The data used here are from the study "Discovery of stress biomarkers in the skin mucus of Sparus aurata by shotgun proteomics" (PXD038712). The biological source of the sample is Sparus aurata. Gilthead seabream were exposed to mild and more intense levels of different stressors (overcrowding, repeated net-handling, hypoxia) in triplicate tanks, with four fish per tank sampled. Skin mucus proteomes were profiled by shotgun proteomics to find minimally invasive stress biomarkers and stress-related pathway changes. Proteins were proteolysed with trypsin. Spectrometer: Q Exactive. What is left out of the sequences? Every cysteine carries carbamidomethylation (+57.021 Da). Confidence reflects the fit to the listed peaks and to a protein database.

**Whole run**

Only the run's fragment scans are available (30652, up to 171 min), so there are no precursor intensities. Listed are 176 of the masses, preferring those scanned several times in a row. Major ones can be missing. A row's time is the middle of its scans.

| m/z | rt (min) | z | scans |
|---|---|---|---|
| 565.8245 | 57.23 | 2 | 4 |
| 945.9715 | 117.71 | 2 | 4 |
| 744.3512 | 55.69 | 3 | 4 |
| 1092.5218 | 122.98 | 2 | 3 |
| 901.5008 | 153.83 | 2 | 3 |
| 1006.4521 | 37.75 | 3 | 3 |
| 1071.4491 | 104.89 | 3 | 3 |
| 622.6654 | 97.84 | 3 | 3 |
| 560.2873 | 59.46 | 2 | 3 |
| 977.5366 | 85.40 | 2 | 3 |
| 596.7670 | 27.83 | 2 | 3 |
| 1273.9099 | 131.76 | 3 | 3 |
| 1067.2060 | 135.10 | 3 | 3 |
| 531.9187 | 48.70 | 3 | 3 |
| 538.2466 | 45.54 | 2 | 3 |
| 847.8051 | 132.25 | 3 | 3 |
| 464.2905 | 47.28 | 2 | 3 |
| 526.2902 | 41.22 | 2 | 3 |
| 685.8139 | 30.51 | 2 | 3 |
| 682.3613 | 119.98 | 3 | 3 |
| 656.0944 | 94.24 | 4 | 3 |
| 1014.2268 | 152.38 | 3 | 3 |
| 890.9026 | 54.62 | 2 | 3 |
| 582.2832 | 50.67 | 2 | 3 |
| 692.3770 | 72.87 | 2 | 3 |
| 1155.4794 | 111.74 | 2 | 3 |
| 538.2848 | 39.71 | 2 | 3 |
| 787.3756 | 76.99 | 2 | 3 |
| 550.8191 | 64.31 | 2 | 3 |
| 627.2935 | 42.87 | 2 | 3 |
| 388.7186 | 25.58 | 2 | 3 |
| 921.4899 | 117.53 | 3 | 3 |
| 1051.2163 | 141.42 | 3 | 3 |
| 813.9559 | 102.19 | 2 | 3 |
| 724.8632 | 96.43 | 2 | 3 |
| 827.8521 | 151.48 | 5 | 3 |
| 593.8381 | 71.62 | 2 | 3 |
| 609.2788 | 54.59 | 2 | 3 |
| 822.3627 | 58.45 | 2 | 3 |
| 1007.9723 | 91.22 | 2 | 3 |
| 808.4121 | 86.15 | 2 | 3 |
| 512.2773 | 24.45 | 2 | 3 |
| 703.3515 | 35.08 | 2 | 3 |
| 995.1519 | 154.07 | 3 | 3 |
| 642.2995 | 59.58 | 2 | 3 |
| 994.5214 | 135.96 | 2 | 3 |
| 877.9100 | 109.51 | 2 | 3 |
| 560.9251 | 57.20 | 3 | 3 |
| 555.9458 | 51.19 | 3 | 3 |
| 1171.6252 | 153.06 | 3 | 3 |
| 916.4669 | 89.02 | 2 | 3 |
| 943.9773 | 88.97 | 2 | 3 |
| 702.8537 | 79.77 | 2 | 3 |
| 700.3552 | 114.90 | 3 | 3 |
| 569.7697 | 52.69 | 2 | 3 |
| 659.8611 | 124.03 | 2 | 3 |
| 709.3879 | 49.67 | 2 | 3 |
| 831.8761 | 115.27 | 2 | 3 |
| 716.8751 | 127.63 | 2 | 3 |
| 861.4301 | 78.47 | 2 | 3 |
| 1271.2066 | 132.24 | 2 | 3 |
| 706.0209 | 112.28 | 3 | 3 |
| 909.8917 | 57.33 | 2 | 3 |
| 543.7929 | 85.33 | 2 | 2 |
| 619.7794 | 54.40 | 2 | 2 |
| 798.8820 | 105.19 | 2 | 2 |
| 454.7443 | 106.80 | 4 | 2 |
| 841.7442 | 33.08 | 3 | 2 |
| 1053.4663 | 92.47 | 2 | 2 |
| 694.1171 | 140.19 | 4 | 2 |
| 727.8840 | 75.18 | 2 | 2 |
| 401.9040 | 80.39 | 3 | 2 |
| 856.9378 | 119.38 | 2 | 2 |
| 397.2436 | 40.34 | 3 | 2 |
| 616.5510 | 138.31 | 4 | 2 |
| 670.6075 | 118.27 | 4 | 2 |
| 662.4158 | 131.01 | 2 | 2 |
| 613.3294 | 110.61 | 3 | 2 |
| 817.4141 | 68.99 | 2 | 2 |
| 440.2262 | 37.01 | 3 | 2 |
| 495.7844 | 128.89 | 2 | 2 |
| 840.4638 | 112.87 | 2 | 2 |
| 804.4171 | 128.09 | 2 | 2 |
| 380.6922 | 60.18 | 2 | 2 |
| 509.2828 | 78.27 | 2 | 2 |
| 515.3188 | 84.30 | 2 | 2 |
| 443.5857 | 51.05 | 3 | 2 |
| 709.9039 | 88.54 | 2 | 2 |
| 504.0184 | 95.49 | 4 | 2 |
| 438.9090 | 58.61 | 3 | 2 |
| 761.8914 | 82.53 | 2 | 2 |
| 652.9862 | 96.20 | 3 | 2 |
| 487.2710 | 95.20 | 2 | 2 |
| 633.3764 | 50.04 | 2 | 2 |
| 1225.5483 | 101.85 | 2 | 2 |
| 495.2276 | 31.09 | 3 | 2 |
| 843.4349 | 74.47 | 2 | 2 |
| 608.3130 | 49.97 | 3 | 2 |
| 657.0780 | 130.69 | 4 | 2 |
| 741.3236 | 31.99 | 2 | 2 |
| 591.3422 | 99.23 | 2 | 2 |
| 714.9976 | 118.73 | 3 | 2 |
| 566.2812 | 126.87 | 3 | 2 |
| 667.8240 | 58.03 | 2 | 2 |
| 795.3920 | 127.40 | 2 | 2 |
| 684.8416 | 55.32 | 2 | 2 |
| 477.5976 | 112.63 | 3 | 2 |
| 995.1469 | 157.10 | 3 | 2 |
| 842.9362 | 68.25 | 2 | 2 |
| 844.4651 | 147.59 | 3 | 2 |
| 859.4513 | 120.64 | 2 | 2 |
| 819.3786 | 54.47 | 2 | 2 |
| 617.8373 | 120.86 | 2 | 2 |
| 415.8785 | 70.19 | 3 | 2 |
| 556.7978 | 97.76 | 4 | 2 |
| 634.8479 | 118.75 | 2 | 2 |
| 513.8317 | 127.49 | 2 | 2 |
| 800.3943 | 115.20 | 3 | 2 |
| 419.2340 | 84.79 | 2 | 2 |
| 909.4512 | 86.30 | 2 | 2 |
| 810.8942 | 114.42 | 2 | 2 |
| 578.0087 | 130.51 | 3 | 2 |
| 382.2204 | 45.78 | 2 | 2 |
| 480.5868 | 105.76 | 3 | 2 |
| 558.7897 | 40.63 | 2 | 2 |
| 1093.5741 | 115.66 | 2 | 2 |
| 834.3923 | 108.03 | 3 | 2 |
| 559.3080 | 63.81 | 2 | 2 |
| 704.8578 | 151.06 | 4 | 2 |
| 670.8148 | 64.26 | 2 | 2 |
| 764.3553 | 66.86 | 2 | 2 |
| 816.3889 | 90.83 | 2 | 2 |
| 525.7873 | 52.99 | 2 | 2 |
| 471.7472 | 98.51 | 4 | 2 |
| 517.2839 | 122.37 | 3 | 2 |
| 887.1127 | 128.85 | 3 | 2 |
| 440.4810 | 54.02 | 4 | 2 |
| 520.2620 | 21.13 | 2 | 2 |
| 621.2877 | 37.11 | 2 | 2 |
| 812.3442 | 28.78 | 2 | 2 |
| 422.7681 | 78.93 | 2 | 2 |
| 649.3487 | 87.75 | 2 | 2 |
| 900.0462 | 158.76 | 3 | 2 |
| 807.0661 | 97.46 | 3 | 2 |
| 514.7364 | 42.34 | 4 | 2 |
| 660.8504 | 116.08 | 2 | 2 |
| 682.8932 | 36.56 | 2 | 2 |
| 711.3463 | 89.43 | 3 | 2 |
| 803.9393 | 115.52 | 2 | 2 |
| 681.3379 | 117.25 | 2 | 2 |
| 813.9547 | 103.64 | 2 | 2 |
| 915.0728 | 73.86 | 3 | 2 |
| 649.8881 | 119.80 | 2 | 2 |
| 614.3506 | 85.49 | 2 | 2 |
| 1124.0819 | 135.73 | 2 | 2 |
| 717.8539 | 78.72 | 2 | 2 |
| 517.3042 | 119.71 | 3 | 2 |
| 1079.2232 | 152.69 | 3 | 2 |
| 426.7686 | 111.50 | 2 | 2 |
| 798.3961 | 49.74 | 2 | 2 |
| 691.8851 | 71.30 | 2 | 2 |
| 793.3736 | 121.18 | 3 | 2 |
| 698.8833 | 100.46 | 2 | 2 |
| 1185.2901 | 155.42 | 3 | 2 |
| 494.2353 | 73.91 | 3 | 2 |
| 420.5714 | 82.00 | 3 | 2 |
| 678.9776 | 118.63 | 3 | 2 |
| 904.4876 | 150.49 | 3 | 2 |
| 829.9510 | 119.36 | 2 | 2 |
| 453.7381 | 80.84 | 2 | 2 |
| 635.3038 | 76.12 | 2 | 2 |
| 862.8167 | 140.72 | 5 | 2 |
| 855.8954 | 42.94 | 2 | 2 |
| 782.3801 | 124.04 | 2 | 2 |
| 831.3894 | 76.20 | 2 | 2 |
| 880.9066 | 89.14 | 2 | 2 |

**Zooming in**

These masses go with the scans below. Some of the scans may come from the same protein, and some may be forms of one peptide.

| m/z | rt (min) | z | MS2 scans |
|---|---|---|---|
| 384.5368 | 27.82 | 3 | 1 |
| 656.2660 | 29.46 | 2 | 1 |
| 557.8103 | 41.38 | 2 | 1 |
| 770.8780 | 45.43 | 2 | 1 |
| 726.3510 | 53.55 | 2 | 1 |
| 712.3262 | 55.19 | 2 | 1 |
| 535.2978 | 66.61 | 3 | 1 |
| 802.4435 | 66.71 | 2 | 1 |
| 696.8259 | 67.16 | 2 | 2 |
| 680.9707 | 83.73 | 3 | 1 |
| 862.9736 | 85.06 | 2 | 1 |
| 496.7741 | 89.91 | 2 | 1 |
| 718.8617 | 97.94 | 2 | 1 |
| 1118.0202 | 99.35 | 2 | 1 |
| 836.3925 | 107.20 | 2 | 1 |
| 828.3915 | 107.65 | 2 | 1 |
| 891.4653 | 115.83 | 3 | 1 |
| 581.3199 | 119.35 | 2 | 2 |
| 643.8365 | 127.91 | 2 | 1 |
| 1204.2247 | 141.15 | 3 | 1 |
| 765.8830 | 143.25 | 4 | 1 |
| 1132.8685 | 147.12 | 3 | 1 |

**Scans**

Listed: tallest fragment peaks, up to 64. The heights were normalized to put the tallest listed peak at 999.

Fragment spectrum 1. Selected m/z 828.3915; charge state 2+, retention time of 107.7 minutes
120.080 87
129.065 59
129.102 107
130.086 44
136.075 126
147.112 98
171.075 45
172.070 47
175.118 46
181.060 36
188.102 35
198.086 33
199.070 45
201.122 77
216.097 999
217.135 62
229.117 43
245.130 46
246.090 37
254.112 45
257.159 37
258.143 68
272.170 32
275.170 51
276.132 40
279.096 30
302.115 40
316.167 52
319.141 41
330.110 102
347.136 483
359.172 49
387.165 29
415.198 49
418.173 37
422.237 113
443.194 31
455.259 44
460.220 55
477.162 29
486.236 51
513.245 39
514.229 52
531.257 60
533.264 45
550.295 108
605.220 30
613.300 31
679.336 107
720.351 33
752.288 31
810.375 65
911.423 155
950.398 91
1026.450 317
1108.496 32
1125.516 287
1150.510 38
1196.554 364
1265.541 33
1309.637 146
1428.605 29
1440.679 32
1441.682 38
Shortlist: {"TNMLAVDTMEQFQK": 0.99}
Protein: Bifunctional glutamate/proline--tRNA ligase (EPRS1, A0A671YUF6)
Annotated peaks: 216.097 (b2), 347.136 (b3), 1196.554 (y10), 1026.450 (y8), 1125.516 (y9), 911.423 (y7), 1309.637 (y11), 422.237 (y3), 550.295 (y4), 129.102 (y1-H2O), 679.336 (y5), 330.110 (b3-NH3), 147.112 (y1), 120.080 (imm. F), 258.143 (y2-NH3), 810.375 (y6), 217.135 (int(ML-CO)), 531.257 (b5), 460.220 (b4), 316.167 (int(MLA)), 514.229 (b5-NH3), 275.170 (y2), 359.172 (int(NML)), 245.130 (int(ML)), 199.070 (b2-NH3), 533.264 (y4-NH3), 130.086 (y1-NH3), 319.141 (a3), 276.132 (int(QF)), 513.245 (b5-H2O), 1441.682 (y12 isotope), 246.090 (int(NM)), 257.159 (y2-H2O), 188.102 (a2), 198.086 (b2-H2O), 1108.496 (y9-NH3), 1440.679 (y12), 443.194 (b4-NH3), 613.300 (b6-NH3), 477.162 (int(DTME))

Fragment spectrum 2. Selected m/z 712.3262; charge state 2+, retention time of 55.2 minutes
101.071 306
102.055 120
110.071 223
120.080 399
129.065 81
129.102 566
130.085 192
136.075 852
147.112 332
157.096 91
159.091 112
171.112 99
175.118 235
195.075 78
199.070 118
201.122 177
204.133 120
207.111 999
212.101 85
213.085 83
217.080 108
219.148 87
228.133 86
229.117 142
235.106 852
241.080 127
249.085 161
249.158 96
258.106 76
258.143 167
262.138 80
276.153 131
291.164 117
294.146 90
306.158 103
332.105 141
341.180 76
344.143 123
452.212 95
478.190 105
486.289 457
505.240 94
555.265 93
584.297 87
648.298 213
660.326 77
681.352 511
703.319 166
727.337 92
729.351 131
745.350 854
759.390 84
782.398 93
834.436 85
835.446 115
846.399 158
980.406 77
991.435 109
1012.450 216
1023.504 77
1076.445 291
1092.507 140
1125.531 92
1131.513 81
Shortlist: {"AYIDDTPPEQM[Oxidation]K": 0.99}
Protein: Bifunctional glutamate/proline--tRNA ligase (EPRS1, A0A671YUF6)
Annotated peaks: 207.111 (a2), 745.350 (y6), 235.106 (b2), 136.075 (imm. Y), 129.102 (y1-H2O), 681.352 (y6-CH4SO), 147.112 (y1), 101.071 (imm. Q), 1076.445 (y9), 1012.450 (y9-CH4SO), 648.298 (y5), 130.085 (y1-NH3), 201.122 (int(ID-CO)), 703.319 (p-H2O++), 846.399 (y7), 229.117 (int(ID)), 332.105 (int(DDT)), 344.143 (int(IDD)), 102.055 (imm. E), 199.070 (int(DT-H2O)), 217.080 (int(DT)), 452.212 (int(PPEQ)), 782.398 (y7-CH4SO), 727.337 (y6-H2O), 1125.531 (y10-CH4SO), 294.146 (y2), 584.297 (y5-CH4SO), 258.106 (int(EQ))

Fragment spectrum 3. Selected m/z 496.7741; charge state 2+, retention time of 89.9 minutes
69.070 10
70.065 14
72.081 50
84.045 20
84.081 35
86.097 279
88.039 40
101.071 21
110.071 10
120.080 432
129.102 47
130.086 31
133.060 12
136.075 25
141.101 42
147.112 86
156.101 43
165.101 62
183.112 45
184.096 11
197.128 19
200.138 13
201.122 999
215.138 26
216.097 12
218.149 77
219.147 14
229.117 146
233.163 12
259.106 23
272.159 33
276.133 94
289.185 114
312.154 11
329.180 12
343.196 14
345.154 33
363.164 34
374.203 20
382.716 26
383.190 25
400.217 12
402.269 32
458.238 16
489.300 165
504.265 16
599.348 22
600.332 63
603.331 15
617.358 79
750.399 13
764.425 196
Shortlist: {"TVAAFGGELK": 0.90}
Protein: Bile salt export pump (ABCB11, A0A671Y7U9)
Annotated peaks: 201.122 (b2), 120.080 (imm. F), 86.097 (imm. L/I), 276.133 (int(AFG)), 147.112 (y1), 72.081 (imm. V), 129.102 (y1-H2O), 183.112 (b2-H2O), 84.081 (imm. K-NH3), 272.159 (b3), 130.086 (y1-NH3), 84.045 (imm. E-H2O), 343.196 (b4)

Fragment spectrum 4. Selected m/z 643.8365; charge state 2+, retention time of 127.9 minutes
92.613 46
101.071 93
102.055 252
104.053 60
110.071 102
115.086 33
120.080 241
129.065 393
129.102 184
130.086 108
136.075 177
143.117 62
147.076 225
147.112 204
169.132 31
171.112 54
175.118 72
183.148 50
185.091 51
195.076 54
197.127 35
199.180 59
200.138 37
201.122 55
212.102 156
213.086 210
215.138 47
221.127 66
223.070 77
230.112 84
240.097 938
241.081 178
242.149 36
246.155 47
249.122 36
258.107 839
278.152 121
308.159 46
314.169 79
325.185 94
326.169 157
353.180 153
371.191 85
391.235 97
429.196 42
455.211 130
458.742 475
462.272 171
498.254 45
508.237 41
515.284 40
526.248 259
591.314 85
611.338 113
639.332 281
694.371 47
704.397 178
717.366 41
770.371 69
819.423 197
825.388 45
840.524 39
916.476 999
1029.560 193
Shortlist: {"EQLPDLEALMK": 0.99}
Protein: Glyoxalase domain-containing protein 4 (GLOD4, A0A671TI13)
Annotated peaks: 916.476 (y8), 240.097 (b2-H2O), 258.107 (b2), 458.742 (y8++), 639.332 (int(PDLEAL)), 526.248 (int(PDLEA)), 102.055 (a1), 213.086 (int(PD)), 147.112 (y1), 819.423 (y7), 1029.560 (y9), 129.102 (y1-H2O), 704.397 (y6), 241.081 (b2-NH3), 462.272 (y4), 326.169 (int(LPD)), 353.180 (b3-H2O), 455.211 (int(PDLE)), 278.152 (y2), 130.086 (y1-NH3), 391.235 (y3), 101.071 (imm. Q), 371.191 (b3), 591.314 (y5), 230.112 (a2), 314.169 (int(LEA)), 104.053 (imm. M), 185.091 (int(PD-CO)), 825.388 (b7), 429.196 (int(DLEA)), 515.284 (y9++), 242.149 (int(QL))

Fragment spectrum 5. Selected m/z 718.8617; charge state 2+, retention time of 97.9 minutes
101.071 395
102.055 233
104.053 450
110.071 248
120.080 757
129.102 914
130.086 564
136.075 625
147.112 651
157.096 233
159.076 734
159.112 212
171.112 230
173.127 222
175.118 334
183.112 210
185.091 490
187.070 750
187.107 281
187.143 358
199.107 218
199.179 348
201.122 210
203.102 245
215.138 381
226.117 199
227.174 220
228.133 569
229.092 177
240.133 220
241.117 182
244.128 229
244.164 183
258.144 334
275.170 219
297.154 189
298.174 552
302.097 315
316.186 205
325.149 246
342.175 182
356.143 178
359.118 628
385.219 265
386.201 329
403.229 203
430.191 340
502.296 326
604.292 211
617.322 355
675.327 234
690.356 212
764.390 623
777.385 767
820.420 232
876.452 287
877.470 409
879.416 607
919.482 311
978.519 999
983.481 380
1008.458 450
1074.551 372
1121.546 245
Shortlist: {"TTLLEGFAGAEEAK": 0.90}
Protein: Nuclear pore complex protein Nup214 (nup214, A0A671VCC1)
Annotated peaks: 129.102 (y1-H2O), 120.080 (imm. F), 147.112 (y1), 879.416 (y9), 130.086 (y1-NH3), 298.174 (b3-H2O), 185.091 (b2-H2O), 1008.458 (y10), 1121.546 (y11), 203.102 (b2), 675.327 (y7), 102.055 (imm. E), 604.292 (y6), 201.122 (y2-NH3), 316.186 (b3)
Probably co-isolated: DADGVTLFDVQQK/2 at m/z 718.36, with 187.070 (b2), 275.170 (y2), 302.097 (b3), 359.118 (b4), 403.229 (y3), 502.296 (y4), 617.322 (y5), 764.390 (y6), 877.470 (y7), 978.519 (y8)

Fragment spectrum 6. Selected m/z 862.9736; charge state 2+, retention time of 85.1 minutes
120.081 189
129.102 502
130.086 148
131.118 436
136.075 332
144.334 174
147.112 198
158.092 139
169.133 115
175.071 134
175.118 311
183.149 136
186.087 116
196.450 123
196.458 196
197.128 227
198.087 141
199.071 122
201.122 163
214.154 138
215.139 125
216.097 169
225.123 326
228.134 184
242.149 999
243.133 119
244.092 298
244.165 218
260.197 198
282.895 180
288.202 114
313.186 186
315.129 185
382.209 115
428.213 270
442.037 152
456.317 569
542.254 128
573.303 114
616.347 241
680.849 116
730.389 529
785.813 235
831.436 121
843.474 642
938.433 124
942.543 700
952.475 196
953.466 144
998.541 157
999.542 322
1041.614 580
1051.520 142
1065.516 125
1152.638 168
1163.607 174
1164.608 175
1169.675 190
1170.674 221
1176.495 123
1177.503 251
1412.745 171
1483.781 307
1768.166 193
Shortlist: {"LQADQQVVINCPVLK": 0.99}
Protein: Vasodilator stimulated phosphoprotein a (VASP, A0A671TTK8)
Annotated peaks: 242.149 (b2), 942.543 (y8), 843.474 (y7), 1041.614 (y9), 456.317 (y4), 730.389 (y6), 129.102 (y1-H2O), 225.123 (b2-NH3), 1483.781 (y13), 244.092 (int(DQ)), 428.213 (b4), 616.347 (y5), 197.128 (int(PV)), 1170.674 (y10 isotope), 147.112 (y1), 260.197 (y2), 1169.675 (y10), 313.186 (b3), 315.129 (int(QAD)), 228.134 (int(QV)), 1412.745 (y12), 216.097 (int(DQ-CO)), 1152.638 (y10-NH3), 130.086 (y1-NH3), 214.154 (a2), 169.133 (int(PV-CO))

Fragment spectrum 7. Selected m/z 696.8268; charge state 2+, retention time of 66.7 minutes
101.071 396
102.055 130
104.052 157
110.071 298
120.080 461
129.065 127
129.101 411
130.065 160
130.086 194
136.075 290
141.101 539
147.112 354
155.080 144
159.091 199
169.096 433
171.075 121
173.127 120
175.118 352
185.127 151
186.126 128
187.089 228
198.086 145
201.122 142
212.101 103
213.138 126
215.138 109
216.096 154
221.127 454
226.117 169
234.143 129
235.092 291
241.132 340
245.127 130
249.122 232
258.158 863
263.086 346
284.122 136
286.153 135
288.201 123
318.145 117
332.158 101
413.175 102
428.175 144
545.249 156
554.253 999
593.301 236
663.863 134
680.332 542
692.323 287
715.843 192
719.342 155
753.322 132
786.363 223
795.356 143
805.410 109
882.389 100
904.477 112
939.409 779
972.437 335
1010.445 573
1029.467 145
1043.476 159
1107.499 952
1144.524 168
Shortlist: {"WVPAGSDSPSFSR": 0.90}
Protein: Vasodilator stimulated phosphoprotein a (VASP, A0A671TTK8)
Annotated peaks: 554.253 (y11++), 1107.499 (y11), 258.158 (a2), 939.409 (y9), 1010.445 (y10), 680.332 (y6), 141.101 (int(PA-CO)), 120.080 (imm. F), 169.096 (int(PA)), 101.071 (int(AG-CO)), 175.118 (y1), 593.301 (y5), 159.091 (imm. W), 226.117 (int(PAG)), 545.249 (y11-H2O++), 216.096 (int(AGS)), 198.086 (int(AGS-H2O)), 428.175 (int(PAGSD)), 795.356 (y7), 286.153 (b2), 129.065 (int(AG)), 332.158 (y6-NH3++), 882.389 (y8)

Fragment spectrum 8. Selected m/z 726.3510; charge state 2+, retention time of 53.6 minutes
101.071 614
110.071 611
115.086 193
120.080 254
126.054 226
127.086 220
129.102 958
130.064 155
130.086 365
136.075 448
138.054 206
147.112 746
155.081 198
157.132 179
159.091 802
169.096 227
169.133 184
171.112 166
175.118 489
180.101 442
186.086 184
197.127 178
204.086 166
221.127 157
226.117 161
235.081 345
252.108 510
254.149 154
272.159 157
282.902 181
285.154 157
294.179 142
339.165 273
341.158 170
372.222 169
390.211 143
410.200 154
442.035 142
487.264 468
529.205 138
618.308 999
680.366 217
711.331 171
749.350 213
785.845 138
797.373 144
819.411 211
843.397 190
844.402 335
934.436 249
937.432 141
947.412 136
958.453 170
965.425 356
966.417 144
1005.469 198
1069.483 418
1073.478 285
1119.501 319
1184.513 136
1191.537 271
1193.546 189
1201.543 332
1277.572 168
Shortlist: {"TDLRDNYSPGWK": 0.99}
Protein: Bifunctional glutamate/proline--tRNA ligase (EPRS1, A0A671YUF6)
Annotated peaks: 618.308 (y10++), 129.102 (y1-H2O), 159.091 (imm. W), 147.112 (y1), 487.264 (y4), 136.075 (imm. Y), 130.086 (y1-NH3), 965.425 (b8), 1119.501 (b10), 341.158 (int(PGW)), 966.417 (y8), 390.211 (y3), 937.432 (a8), 947.412 (b8-H2O)
Probably co-isolated: NHQDYDFISGTR/2 at m/z 726.83, with 175.118 (y1), 252.108 (b2), 680.366 (y6), 958.453 (y8), 1073.478 (y9), 1201.543 (y10)

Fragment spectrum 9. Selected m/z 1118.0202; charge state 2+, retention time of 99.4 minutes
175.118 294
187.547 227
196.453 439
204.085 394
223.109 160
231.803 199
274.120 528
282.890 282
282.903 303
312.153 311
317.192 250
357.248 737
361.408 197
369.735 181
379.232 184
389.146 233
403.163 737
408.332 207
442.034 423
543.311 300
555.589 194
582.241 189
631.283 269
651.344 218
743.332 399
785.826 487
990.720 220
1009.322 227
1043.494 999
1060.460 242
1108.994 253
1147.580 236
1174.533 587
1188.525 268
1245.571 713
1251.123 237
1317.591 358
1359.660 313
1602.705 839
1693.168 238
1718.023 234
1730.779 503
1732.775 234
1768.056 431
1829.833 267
Shortlist: unknown

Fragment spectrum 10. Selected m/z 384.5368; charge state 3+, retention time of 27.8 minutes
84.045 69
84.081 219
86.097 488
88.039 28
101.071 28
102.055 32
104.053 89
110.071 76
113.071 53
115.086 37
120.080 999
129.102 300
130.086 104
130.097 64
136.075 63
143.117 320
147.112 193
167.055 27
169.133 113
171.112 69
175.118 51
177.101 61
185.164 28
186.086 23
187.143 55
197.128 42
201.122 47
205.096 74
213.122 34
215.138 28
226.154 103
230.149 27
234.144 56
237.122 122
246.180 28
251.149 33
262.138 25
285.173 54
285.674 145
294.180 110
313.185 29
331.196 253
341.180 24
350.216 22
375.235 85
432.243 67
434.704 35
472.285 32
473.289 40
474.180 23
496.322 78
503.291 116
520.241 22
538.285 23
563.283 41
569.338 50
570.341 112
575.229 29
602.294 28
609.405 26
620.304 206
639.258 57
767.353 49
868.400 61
Shortlist: {"AVITKDDDFK": 0.99}
Protein: Bifunctional glutamate/proline--tRNA ligase (EPRS1, A0A671YUF6)
Annotated peaks: 120.080 (imm. F), 86.097 (imm. L/I), 143.117 (a2), 129.102 (y1-H2O), 84.081 (imm. K-NH3), 147.112 (y1), 294.180 (y2), 130.086 (y1-NH3), 171.112 (b2), 868.400 (y7), 639.258 (y5), 187.143 (int(IT-CO)), 767.353 (y6), 197.128 (int(IT-H2O)), 434.704 (y7++), 215.138 (int(IT)), 88.039 (imm. D), 230.149 (int(TK)), 474.180 (int(KDDD))
Probably co-isolated: FGMTPSK/2 at m/z 384.19, with 205.096 (b2), 234.144 (y2), 331.196 (y3), 432.243 (y4), 563.283 (y5), 620.304 (y6)

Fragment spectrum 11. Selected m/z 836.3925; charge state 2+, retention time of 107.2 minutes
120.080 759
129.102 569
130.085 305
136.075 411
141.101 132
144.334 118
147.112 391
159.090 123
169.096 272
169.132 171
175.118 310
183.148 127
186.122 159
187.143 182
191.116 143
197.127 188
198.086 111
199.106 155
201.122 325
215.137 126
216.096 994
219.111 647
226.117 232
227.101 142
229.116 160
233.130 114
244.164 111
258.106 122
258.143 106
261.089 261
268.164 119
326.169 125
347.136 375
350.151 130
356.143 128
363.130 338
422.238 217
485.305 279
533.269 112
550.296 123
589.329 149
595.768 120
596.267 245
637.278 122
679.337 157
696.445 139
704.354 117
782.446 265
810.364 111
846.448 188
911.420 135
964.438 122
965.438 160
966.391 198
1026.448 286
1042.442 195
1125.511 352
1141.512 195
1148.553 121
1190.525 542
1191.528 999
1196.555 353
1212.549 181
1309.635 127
Against scan 1, the neutral mass is about 16.00 Da heavier. Shared peaks include that scan's y3, y4, y5, y7, y8, y9, y10 and y11. Moved by the same mass: that scan's b3 to 363.130.
Shortlist: {"TNM[Oxidation]LAVDTMEQFQK": 0.99}
Protein: Bifunctional glutamate/proline--tRNA ligase (EPRS1, A0A671YUF6)
Annotated peaks: 216.096 (b2), 120.080 (imm. F), 129.102 (y1-H2O), 147.112 (y1), 1196.555 (y10), 1125.511 (y9), 363.130 (b3), 130.085 (y1-NH3), 1026.448 (y8), 422.238 (y3), 679.337 (y5), 911.420 (y7), 1309.635 (y11), 550.296 (y4), 533.269 (y4-NH3), 198.086 (b2-H2O), 258.143 (y2-NH3)

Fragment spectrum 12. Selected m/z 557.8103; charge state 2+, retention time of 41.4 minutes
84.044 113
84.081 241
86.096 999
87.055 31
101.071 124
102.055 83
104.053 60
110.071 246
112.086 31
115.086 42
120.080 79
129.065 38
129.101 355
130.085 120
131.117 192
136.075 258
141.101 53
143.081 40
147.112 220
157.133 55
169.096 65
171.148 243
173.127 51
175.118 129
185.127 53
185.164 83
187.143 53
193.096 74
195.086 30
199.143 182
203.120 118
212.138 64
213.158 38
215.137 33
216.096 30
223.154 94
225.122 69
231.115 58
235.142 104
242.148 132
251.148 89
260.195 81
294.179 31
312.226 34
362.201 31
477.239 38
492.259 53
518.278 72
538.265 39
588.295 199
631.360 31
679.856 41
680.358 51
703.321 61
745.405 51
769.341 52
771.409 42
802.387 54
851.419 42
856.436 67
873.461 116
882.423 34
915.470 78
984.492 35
Shortlist: {"LQQNIEELK": 0.99}
Protein: Coiled-coil domain-containing protein 93 (CCDC93, A0A671TNA8)
Annotated peaks: 86.096 (imm. L/I), 129.101 (y1-H2O), 84.081 (imm. K-NH3), 147.112 (y1), 242.148 (b2), 101.071 (imm. Q), 130.085 (y1-NH3), 873.461 (y7), 84.044 (imm. E-H2O), 102.055 (imm. E), 260.195 (y2), 518.278 (y4), 225.122 (b2-NH3), 856.436 (y7-NH3), 492.259 (y8-H2O++), 745.405 (y6), 984.492 (y8-NH3), 631.360 (y5), 87.055 (imm. N)

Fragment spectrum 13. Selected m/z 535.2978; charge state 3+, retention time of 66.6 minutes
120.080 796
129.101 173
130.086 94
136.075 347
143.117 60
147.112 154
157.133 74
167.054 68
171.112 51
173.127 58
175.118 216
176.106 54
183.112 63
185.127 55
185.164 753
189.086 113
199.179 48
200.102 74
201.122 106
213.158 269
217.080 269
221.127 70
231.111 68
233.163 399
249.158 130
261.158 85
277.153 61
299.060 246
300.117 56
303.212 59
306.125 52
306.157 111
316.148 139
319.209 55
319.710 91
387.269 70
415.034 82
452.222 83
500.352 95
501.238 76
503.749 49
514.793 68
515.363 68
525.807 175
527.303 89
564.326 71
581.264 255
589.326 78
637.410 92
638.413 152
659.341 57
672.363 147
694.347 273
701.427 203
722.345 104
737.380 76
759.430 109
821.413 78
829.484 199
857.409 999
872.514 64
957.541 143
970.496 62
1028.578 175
Shortlist: {"LFSEVAQQGELVRK": 0.99}
Protein: Bifunctional glutamate/proline--tRNA ligase (EPRS1, A0A671YUF6)
Annotated peaks: 120.080 (imm. F), 233.163 (a2), 701.427 (y6), 829.484 (y7), 1028.578 (y9), 129.101 (y1-H2O), 147.112 (y1), 672.363 (y12++), 957.541 (y8), 316.148 (int(SEV)), 130.086 (y1-NH3), 261.158 (b2), 737.380 (y13-NH3++), 564.326 (y10++), 515.363 (y4), 514.793 (y9++), 303.212 (y2)
Probably co-isolated: VIYLENYR/2 at m/z 535.29, with 175.118 (y1), 213.158 (b2), 452.222 (y3), 581.264 (y4), 694.347 (y5), 857.409 (y6), 970.496 (y7)

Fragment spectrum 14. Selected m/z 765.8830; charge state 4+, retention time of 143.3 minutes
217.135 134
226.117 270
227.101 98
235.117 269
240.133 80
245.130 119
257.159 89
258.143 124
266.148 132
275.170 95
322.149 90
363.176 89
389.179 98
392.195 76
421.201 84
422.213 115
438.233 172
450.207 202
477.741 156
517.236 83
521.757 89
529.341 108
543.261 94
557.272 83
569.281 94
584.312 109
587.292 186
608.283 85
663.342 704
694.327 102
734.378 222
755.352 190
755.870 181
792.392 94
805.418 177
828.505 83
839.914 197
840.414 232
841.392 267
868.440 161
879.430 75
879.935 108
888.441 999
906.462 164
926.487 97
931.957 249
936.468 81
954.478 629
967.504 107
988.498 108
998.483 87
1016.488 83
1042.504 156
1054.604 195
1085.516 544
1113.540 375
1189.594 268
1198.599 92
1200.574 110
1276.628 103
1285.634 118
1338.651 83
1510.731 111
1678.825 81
Shortlist: {"SPQHPFFLMLSPPAPHSPWTAAPQYQK": 0.99}
Protein: N-acetylglucosamine-6-sulfatase (gnsb, A0A671YUG8)
Annotated peaks: 888.441 (y16++), 663.342 (y5), 954.478 (b8), 1085.516 (b9), 226.117 (int(PQ)), 235.117 (int(HP)), 1189.594 (y10), 841.392 (b7), 931.957 (y17++), 840.414 (y15++ isotope), 734.378 (y6), 450.207 (b4), 839.914 (y15++), 587.292 (int(PPAPHS)), 755.870 (y13++), 805.418 (y7), 438.233 (y3), 906.462 (y8), 477.741 (b8++), 217.135 (int(LM-CO)), 266.148 (int(PPA)), 258.143 (y2-NH3), 245.130 (int(LM)), 1285.634 (b11), 422.213 (a4), 1510.731 (y13), 879.935 (y16-NH3++), 988.498 (y18++), 1276.628 (y11), 694.327 (b6), 389.179 (int(PQY)), 926.487 (a8), 275.170 (y2), 543.261 (b9++), 1198.599 (b10), 322.149 (int(PHS)), 257.159 (y2-H2O), 363.176 (int(PQH)), 421.201 (b7++), 517.236 (int(PQYQ)), 1678.825 (y15), 936.468 (b17++), 240.133 (int(AAP)), 392.195 (int(PFF)), 879.430 (y16-H2O++)

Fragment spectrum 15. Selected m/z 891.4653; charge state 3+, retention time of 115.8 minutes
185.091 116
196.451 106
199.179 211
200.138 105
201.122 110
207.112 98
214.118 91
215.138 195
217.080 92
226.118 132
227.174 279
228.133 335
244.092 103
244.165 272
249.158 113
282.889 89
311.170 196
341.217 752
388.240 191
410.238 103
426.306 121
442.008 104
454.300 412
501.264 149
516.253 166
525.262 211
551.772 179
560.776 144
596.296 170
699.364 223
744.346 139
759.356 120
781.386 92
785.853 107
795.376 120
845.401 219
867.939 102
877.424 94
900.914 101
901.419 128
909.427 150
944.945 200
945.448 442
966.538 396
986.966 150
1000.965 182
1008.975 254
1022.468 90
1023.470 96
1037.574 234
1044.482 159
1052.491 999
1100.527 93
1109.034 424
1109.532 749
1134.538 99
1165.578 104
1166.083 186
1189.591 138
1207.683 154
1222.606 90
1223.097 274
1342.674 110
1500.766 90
Shortlist: unassigned

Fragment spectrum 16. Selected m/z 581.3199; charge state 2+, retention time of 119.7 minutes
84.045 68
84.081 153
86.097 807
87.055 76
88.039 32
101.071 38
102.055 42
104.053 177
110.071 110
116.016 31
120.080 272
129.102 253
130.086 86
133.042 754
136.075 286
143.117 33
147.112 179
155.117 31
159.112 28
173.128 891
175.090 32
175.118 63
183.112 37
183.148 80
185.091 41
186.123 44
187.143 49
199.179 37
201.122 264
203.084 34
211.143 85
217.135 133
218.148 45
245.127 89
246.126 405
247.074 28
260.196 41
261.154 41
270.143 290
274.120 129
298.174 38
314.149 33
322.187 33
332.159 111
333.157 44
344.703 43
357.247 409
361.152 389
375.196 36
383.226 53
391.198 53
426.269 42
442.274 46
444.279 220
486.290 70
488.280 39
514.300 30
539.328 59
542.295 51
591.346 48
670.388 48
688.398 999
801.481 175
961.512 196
Shortlist: {"SLCIPFSPLK": 0.99}
Protein: Bifunctional glutamate/proline--tRNA ligase (EPRS1, A0A671YUF6)
Annotated peaks: 688.398 (y6), 173.128 (a2), 86.097 (imm. L/I), 133.042 (imm. C(cam)), 357.247 (y3), 246.126 (int(LC-CO)), 361.152 (b3), 120.080 (imm. F), 201.122 (b2), 129.102 (y1-H2O), 444.279 (y4), 961.512 (y8), 147.112 (y1), 801.481 (y7), 84.081 (imm. K-NH3), 274.120 (int(LC)), 332.159 (int(PFS)), 245.127 (int(PF)), 130.086 (y1-NH3), 211.143 (int(IP)), 183.148 (int(IP-CO)), 542.295 (int(PFSPL)), 591.346 (y5), 670.388 (y6-H2O), 333.157 (a3), 344.703 (y6++), 426.269 (y4-H2O), 185.091 (int(SP)), 260.196 (y2), 298.174 (int(SPL)), 183.112 (b2-H2O), 314.149 (int(PFS-H2O))

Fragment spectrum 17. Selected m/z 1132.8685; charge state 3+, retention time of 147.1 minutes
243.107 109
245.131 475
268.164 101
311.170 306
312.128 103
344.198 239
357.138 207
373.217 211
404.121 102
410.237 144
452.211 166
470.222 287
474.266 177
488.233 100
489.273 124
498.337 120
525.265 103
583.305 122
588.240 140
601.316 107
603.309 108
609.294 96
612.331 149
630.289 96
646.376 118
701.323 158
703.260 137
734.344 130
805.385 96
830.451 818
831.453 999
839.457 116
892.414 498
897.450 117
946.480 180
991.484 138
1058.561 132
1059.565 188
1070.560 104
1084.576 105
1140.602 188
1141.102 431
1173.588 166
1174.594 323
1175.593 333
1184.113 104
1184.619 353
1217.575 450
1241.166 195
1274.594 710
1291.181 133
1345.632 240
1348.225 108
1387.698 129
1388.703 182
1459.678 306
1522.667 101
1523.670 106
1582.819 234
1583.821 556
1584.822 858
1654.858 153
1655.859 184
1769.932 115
Shortlist: {"ESASILPETMEDSLFSSLNAGPEVSAMETPTR": 0.90}
Protein: Nuclear pore complex protein Nup133 (NUP133, A0A671TRN4)
Annotated peaks: 1274.594 (y12), 892.414 (y8), 1217.575 (y11), 1459.678 (y14), 470.222 (b5-H2O), 1345.632 (y13), 373.217 (y3), 357.138 (b4-H2O), 474.266 (y4), 991.484 (y9), 703.260 (int(PETMED)), 734.344 (y6), 583.305 (b6-H2O), 243.107 (int(NAG)), 603.309 (y5), 601.316 (b6), 488.233 (b5), 609.294 (y11++), 805.385 (y7)

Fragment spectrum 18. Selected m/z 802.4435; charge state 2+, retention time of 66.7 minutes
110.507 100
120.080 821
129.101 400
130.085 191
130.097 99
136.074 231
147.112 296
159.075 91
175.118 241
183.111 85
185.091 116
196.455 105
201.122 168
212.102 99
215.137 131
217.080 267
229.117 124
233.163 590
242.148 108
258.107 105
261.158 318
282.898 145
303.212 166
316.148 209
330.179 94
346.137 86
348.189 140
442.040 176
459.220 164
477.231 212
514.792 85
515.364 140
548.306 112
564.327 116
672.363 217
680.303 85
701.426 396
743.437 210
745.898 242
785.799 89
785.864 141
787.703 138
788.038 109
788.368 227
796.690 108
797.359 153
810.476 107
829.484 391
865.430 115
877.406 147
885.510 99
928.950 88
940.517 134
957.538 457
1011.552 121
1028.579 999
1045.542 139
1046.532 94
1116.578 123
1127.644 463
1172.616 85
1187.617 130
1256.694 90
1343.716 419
Same neutral mass as scan 13, at another charge and at about the same time. Shared peaks include scan 13's y4, y6, y7, y8, y9, y9++, y10++ and y12++.
Shortlist: {"LFSEVAQQGELVRK": 0.99}
Protein: Bifunctional glutamate/proline--tRNA ligase (EPRS1, A0A671YUF6)
Annotated peaks: 1028.579 (y9), 120.080 (imm. F), 233.163 (a2), 1127.644 (y10), 957.538 (y8), 1343.716 (y12), 129.101 (y1-H2O), 701.426 (y6), 829.484 (y7), 261.158 (b2), 147.112 (y1), 217.080 (int(SE)), 745.898 (y13++), 672.363 (y12++), 477.231 (b4), 316.148 (int(SEV)), 130.085 (y1-NH3), 201.122 (int(EV-CO)), 303.212 (y2), 459.220 (b4-H2O), 348.189 (b3), 515.364 (y4), 940.517 (y8-NH3), 229.117 (int(EV)), 1011.552 (y9-NH3), 564.327 (y10++), 330.179 (b3-H2O), 1256.694 (y11), 514.792 (y9++)

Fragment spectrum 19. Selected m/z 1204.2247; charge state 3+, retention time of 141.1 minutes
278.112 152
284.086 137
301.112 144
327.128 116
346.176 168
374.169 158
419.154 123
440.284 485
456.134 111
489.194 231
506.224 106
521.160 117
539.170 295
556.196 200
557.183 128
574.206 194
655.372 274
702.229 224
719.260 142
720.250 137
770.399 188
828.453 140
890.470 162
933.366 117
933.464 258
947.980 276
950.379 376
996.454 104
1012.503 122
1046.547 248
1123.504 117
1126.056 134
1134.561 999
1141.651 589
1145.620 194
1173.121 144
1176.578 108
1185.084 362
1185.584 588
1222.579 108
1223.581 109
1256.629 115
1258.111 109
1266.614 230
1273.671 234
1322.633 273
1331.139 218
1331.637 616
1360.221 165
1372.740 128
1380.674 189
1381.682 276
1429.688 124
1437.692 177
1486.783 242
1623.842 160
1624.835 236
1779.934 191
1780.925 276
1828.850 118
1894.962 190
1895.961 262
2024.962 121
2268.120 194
Shortlist: unassigned

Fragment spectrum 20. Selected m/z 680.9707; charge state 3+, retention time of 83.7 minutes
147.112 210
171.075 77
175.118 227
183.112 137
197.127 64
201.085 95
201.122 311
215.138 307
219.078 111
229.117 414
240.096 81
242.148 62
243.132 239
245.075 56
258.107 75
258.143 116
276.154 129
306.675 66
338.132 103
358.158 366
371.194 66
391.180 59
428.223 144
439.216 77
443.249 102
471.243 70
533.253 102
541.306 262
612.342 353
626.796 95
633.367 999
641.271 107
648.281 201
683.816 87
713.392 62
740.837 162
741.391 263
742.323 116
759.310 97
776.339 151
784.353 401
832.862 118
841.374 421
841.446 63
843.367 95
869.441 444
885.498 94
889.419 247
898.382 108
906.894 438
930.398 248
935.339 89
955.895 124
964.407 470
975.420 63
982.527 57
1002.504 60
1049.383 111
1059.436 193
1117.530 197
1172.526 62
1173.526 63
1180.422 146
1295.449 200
Shortlist: {"IDMNSNNGCMRDPTLFR": 0.99}
Protein: Bifunctional glutamate/proline--tRNA ligase (EPRS1, A0A671YUF6)
Annotated peaks: 633.367 (y5), 964.407 (y16++), 906.894 (y15++), 841.374 (y14++), 229.117 (b2), 784.353 (y13++), 201.122 (a2), 175.118 (y1), 740.837 (y12++), 955.895 (y16-NH3++), 832.862 (y14-NH3++), 898.382 (y15-NH3++), 626.796 (y10++), 683.816 (y11++)

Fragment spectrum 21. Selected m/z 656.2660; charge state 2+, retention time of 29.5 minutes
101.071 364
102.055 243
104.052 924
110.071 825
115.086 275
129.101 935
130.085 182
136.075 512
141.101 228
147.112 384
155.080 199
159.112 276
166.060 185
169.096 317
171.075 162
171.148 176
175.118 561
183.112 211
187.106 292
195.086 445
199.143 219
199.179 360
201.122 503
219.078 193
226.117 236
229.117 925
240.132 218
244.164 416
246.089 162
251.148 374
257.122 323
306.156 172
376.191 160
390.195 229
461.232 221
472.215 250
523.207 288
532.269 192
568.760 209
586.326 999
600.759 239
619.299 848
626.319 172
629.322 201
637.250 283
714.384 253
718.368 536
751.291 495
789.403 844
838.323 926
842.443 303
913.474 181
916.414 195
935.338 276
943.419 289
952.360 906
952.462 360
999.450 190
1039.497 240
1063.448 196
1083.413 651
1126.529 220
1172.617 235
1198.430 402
Shortlist: {"IDMNSNNGCMR": 0.99}
Protein: Bifunctional glutamate/proline--tRNA ligase (EPRS1, A0A671YUF6)
Annotated peaks: 838.323 (y7), 229.117 (b2), 104.052 (imm. M), 952.360 (y8), 1083.413 (y9), 175.118 (y1), 201.122 (a2), 751.291 (y6), 1198.430 (y10), 523.207 (y4), 637.250 (y5), 935.338 (y8-NH3), 306.156 (y2)

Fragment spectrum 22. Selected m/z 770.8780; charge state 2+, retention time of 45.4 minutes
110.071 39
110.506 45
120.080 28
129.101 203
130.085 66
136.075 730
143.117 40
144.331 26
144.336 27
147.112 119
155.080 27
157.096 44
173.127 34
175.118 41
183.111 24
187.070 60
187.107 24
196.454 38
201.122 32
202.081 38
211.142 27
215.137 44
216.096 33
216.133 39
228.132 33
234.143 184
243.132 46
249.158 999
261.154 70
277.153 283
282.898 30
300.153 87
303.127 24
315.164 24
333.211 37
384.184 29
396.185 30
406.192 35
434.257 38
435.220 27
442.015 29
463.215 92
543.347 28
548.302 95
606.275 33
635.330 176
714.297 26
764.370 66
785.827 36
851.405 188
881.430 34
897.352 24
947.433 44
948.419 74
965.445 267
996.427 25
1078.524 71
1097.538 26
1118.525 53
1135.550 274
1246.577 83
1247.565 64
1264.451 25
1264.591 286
Shortlist: {"YIEGLNSESNTVSK": 0.99}
Protein: Protein polybromo-1 (pbrm1l, A0A671VR53)
Annotated peaks: 249.158 (a2), 136.075 (imm. Y), 1264.591 (y12), 277.153 (b2), 1135.550 (y11), 965.445 (y9), 129.101 (y1-H2O), 851.405 (y8), 234.143 (y2), 635.330 (y6), 147.112 (y1), 548.302 (y5), 463.215 (b4), 300.153 (int(IEG)), 1246.577 (y12-H2O), 948.419 (y9-NH3), 1078.524 (y10), 764.370 (y7), 130.085 (y1-NH3), 1247.565 (y12-NH3), 187.070 (int(EG)), 1118.525 (y11-NH3), 243.132 (int(IE)), 947.433 (y9-H2O), 215.137 (int(IE-CO)), 216.133 (y2-H2O), 434.257 (y4), 202.081 (int(NS)), 333.211 (y3), 406.192 (b3), 173.127 (int(TV-CO)), 216.096 (int(NT)), 228.132 (int(LN)), 201.122 (int(TV)), 435.220 (a4), 183.111 (int(TV-H2O)), 315.164 (int(LNS)), 187.107 (int(VS)), 303.127 (int(SNT))

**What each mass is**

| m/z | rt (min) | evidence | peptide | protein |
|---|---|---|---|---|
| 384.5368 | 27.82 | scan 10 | AVITKDDDFK | EPRS1 |
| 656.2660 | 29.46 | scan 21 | IDMNSNNGCMR | EPRS1 |
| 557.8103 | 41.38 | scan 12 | LQQNIEELK | CCDC93 |
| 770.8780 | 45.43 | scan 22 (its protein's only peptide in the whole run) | YIEGLNSESNTVSK | pbrm1l (rests on one peptide) |
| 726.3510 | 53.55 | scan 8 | TDLRDNYSPGWK | EPRS1 |
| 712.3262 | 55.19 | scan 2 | AYIDDTPPEQM[Oxidation]K | EPRS1 |
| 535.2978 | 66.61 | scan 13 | LFSEVAQQGELVRK | EPRS1 |
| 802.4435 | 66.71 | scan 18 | LFSEVAQQGELVRK | EPRS1 |
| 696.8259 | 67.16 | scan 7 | WVPAGSDSPSFSR | VASP |
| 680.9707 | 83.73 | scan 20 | IDMNSNNGCMRDPTLFR | EPRS1 |
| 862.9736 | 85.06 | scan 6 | LQADQQVVINCPVLK | VASP |
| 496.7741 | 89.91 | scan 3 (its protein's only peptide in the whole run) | TVAAFGGELK | ABCB11 (rests on one peptide) |
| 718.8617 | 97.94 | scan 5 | TTLLEGFAGAEEAK | nup214 |
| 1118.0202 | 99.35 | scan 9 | unknown | - |
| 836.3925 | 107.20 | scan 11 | TNM[Oxidation]LAVDTMEQFQK | EPRS1 |
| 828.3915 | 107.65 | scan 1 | TNMLAVDTMEQFQK | EPRS1 |
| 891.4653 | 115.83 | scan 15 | unknown | - |
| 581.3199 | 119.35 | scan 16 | SLCIPFSPLK | EPRS1 |
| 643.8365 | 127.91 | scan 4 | EQLPDLEALMK | GLOD4 |
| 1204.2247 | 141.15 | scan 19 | unknown | - |
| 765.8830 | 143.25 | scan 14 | SPQHPFFLMLSPPAPHSPWTAAPQYQK | gnsb |
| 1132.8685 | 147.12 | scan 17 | ESASILPETMEDSLFSSLNAGPEVSAMETPTR | NUP133 |

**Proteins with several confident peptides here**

- Scans 1, 2, 8, 10, 11, 13, 16, 18, 20 and 21: 8 peptides of Bifunctional glutamate/proline--tRNA ligase (EPRS1, A0A671YUF6). These scans cover residues 287-298, 340-356, 638-647, 1068-1081, 1506-1517, 1585-1598 and 1641-1650 of its 1675 residues.
- Scans 6 and 7: 2 peptides of Vasodilator stimulated phosphoprotein a (VASP, A0A671TTK8). These scans cover residues 23-35 and 54-68 of its 396 residues.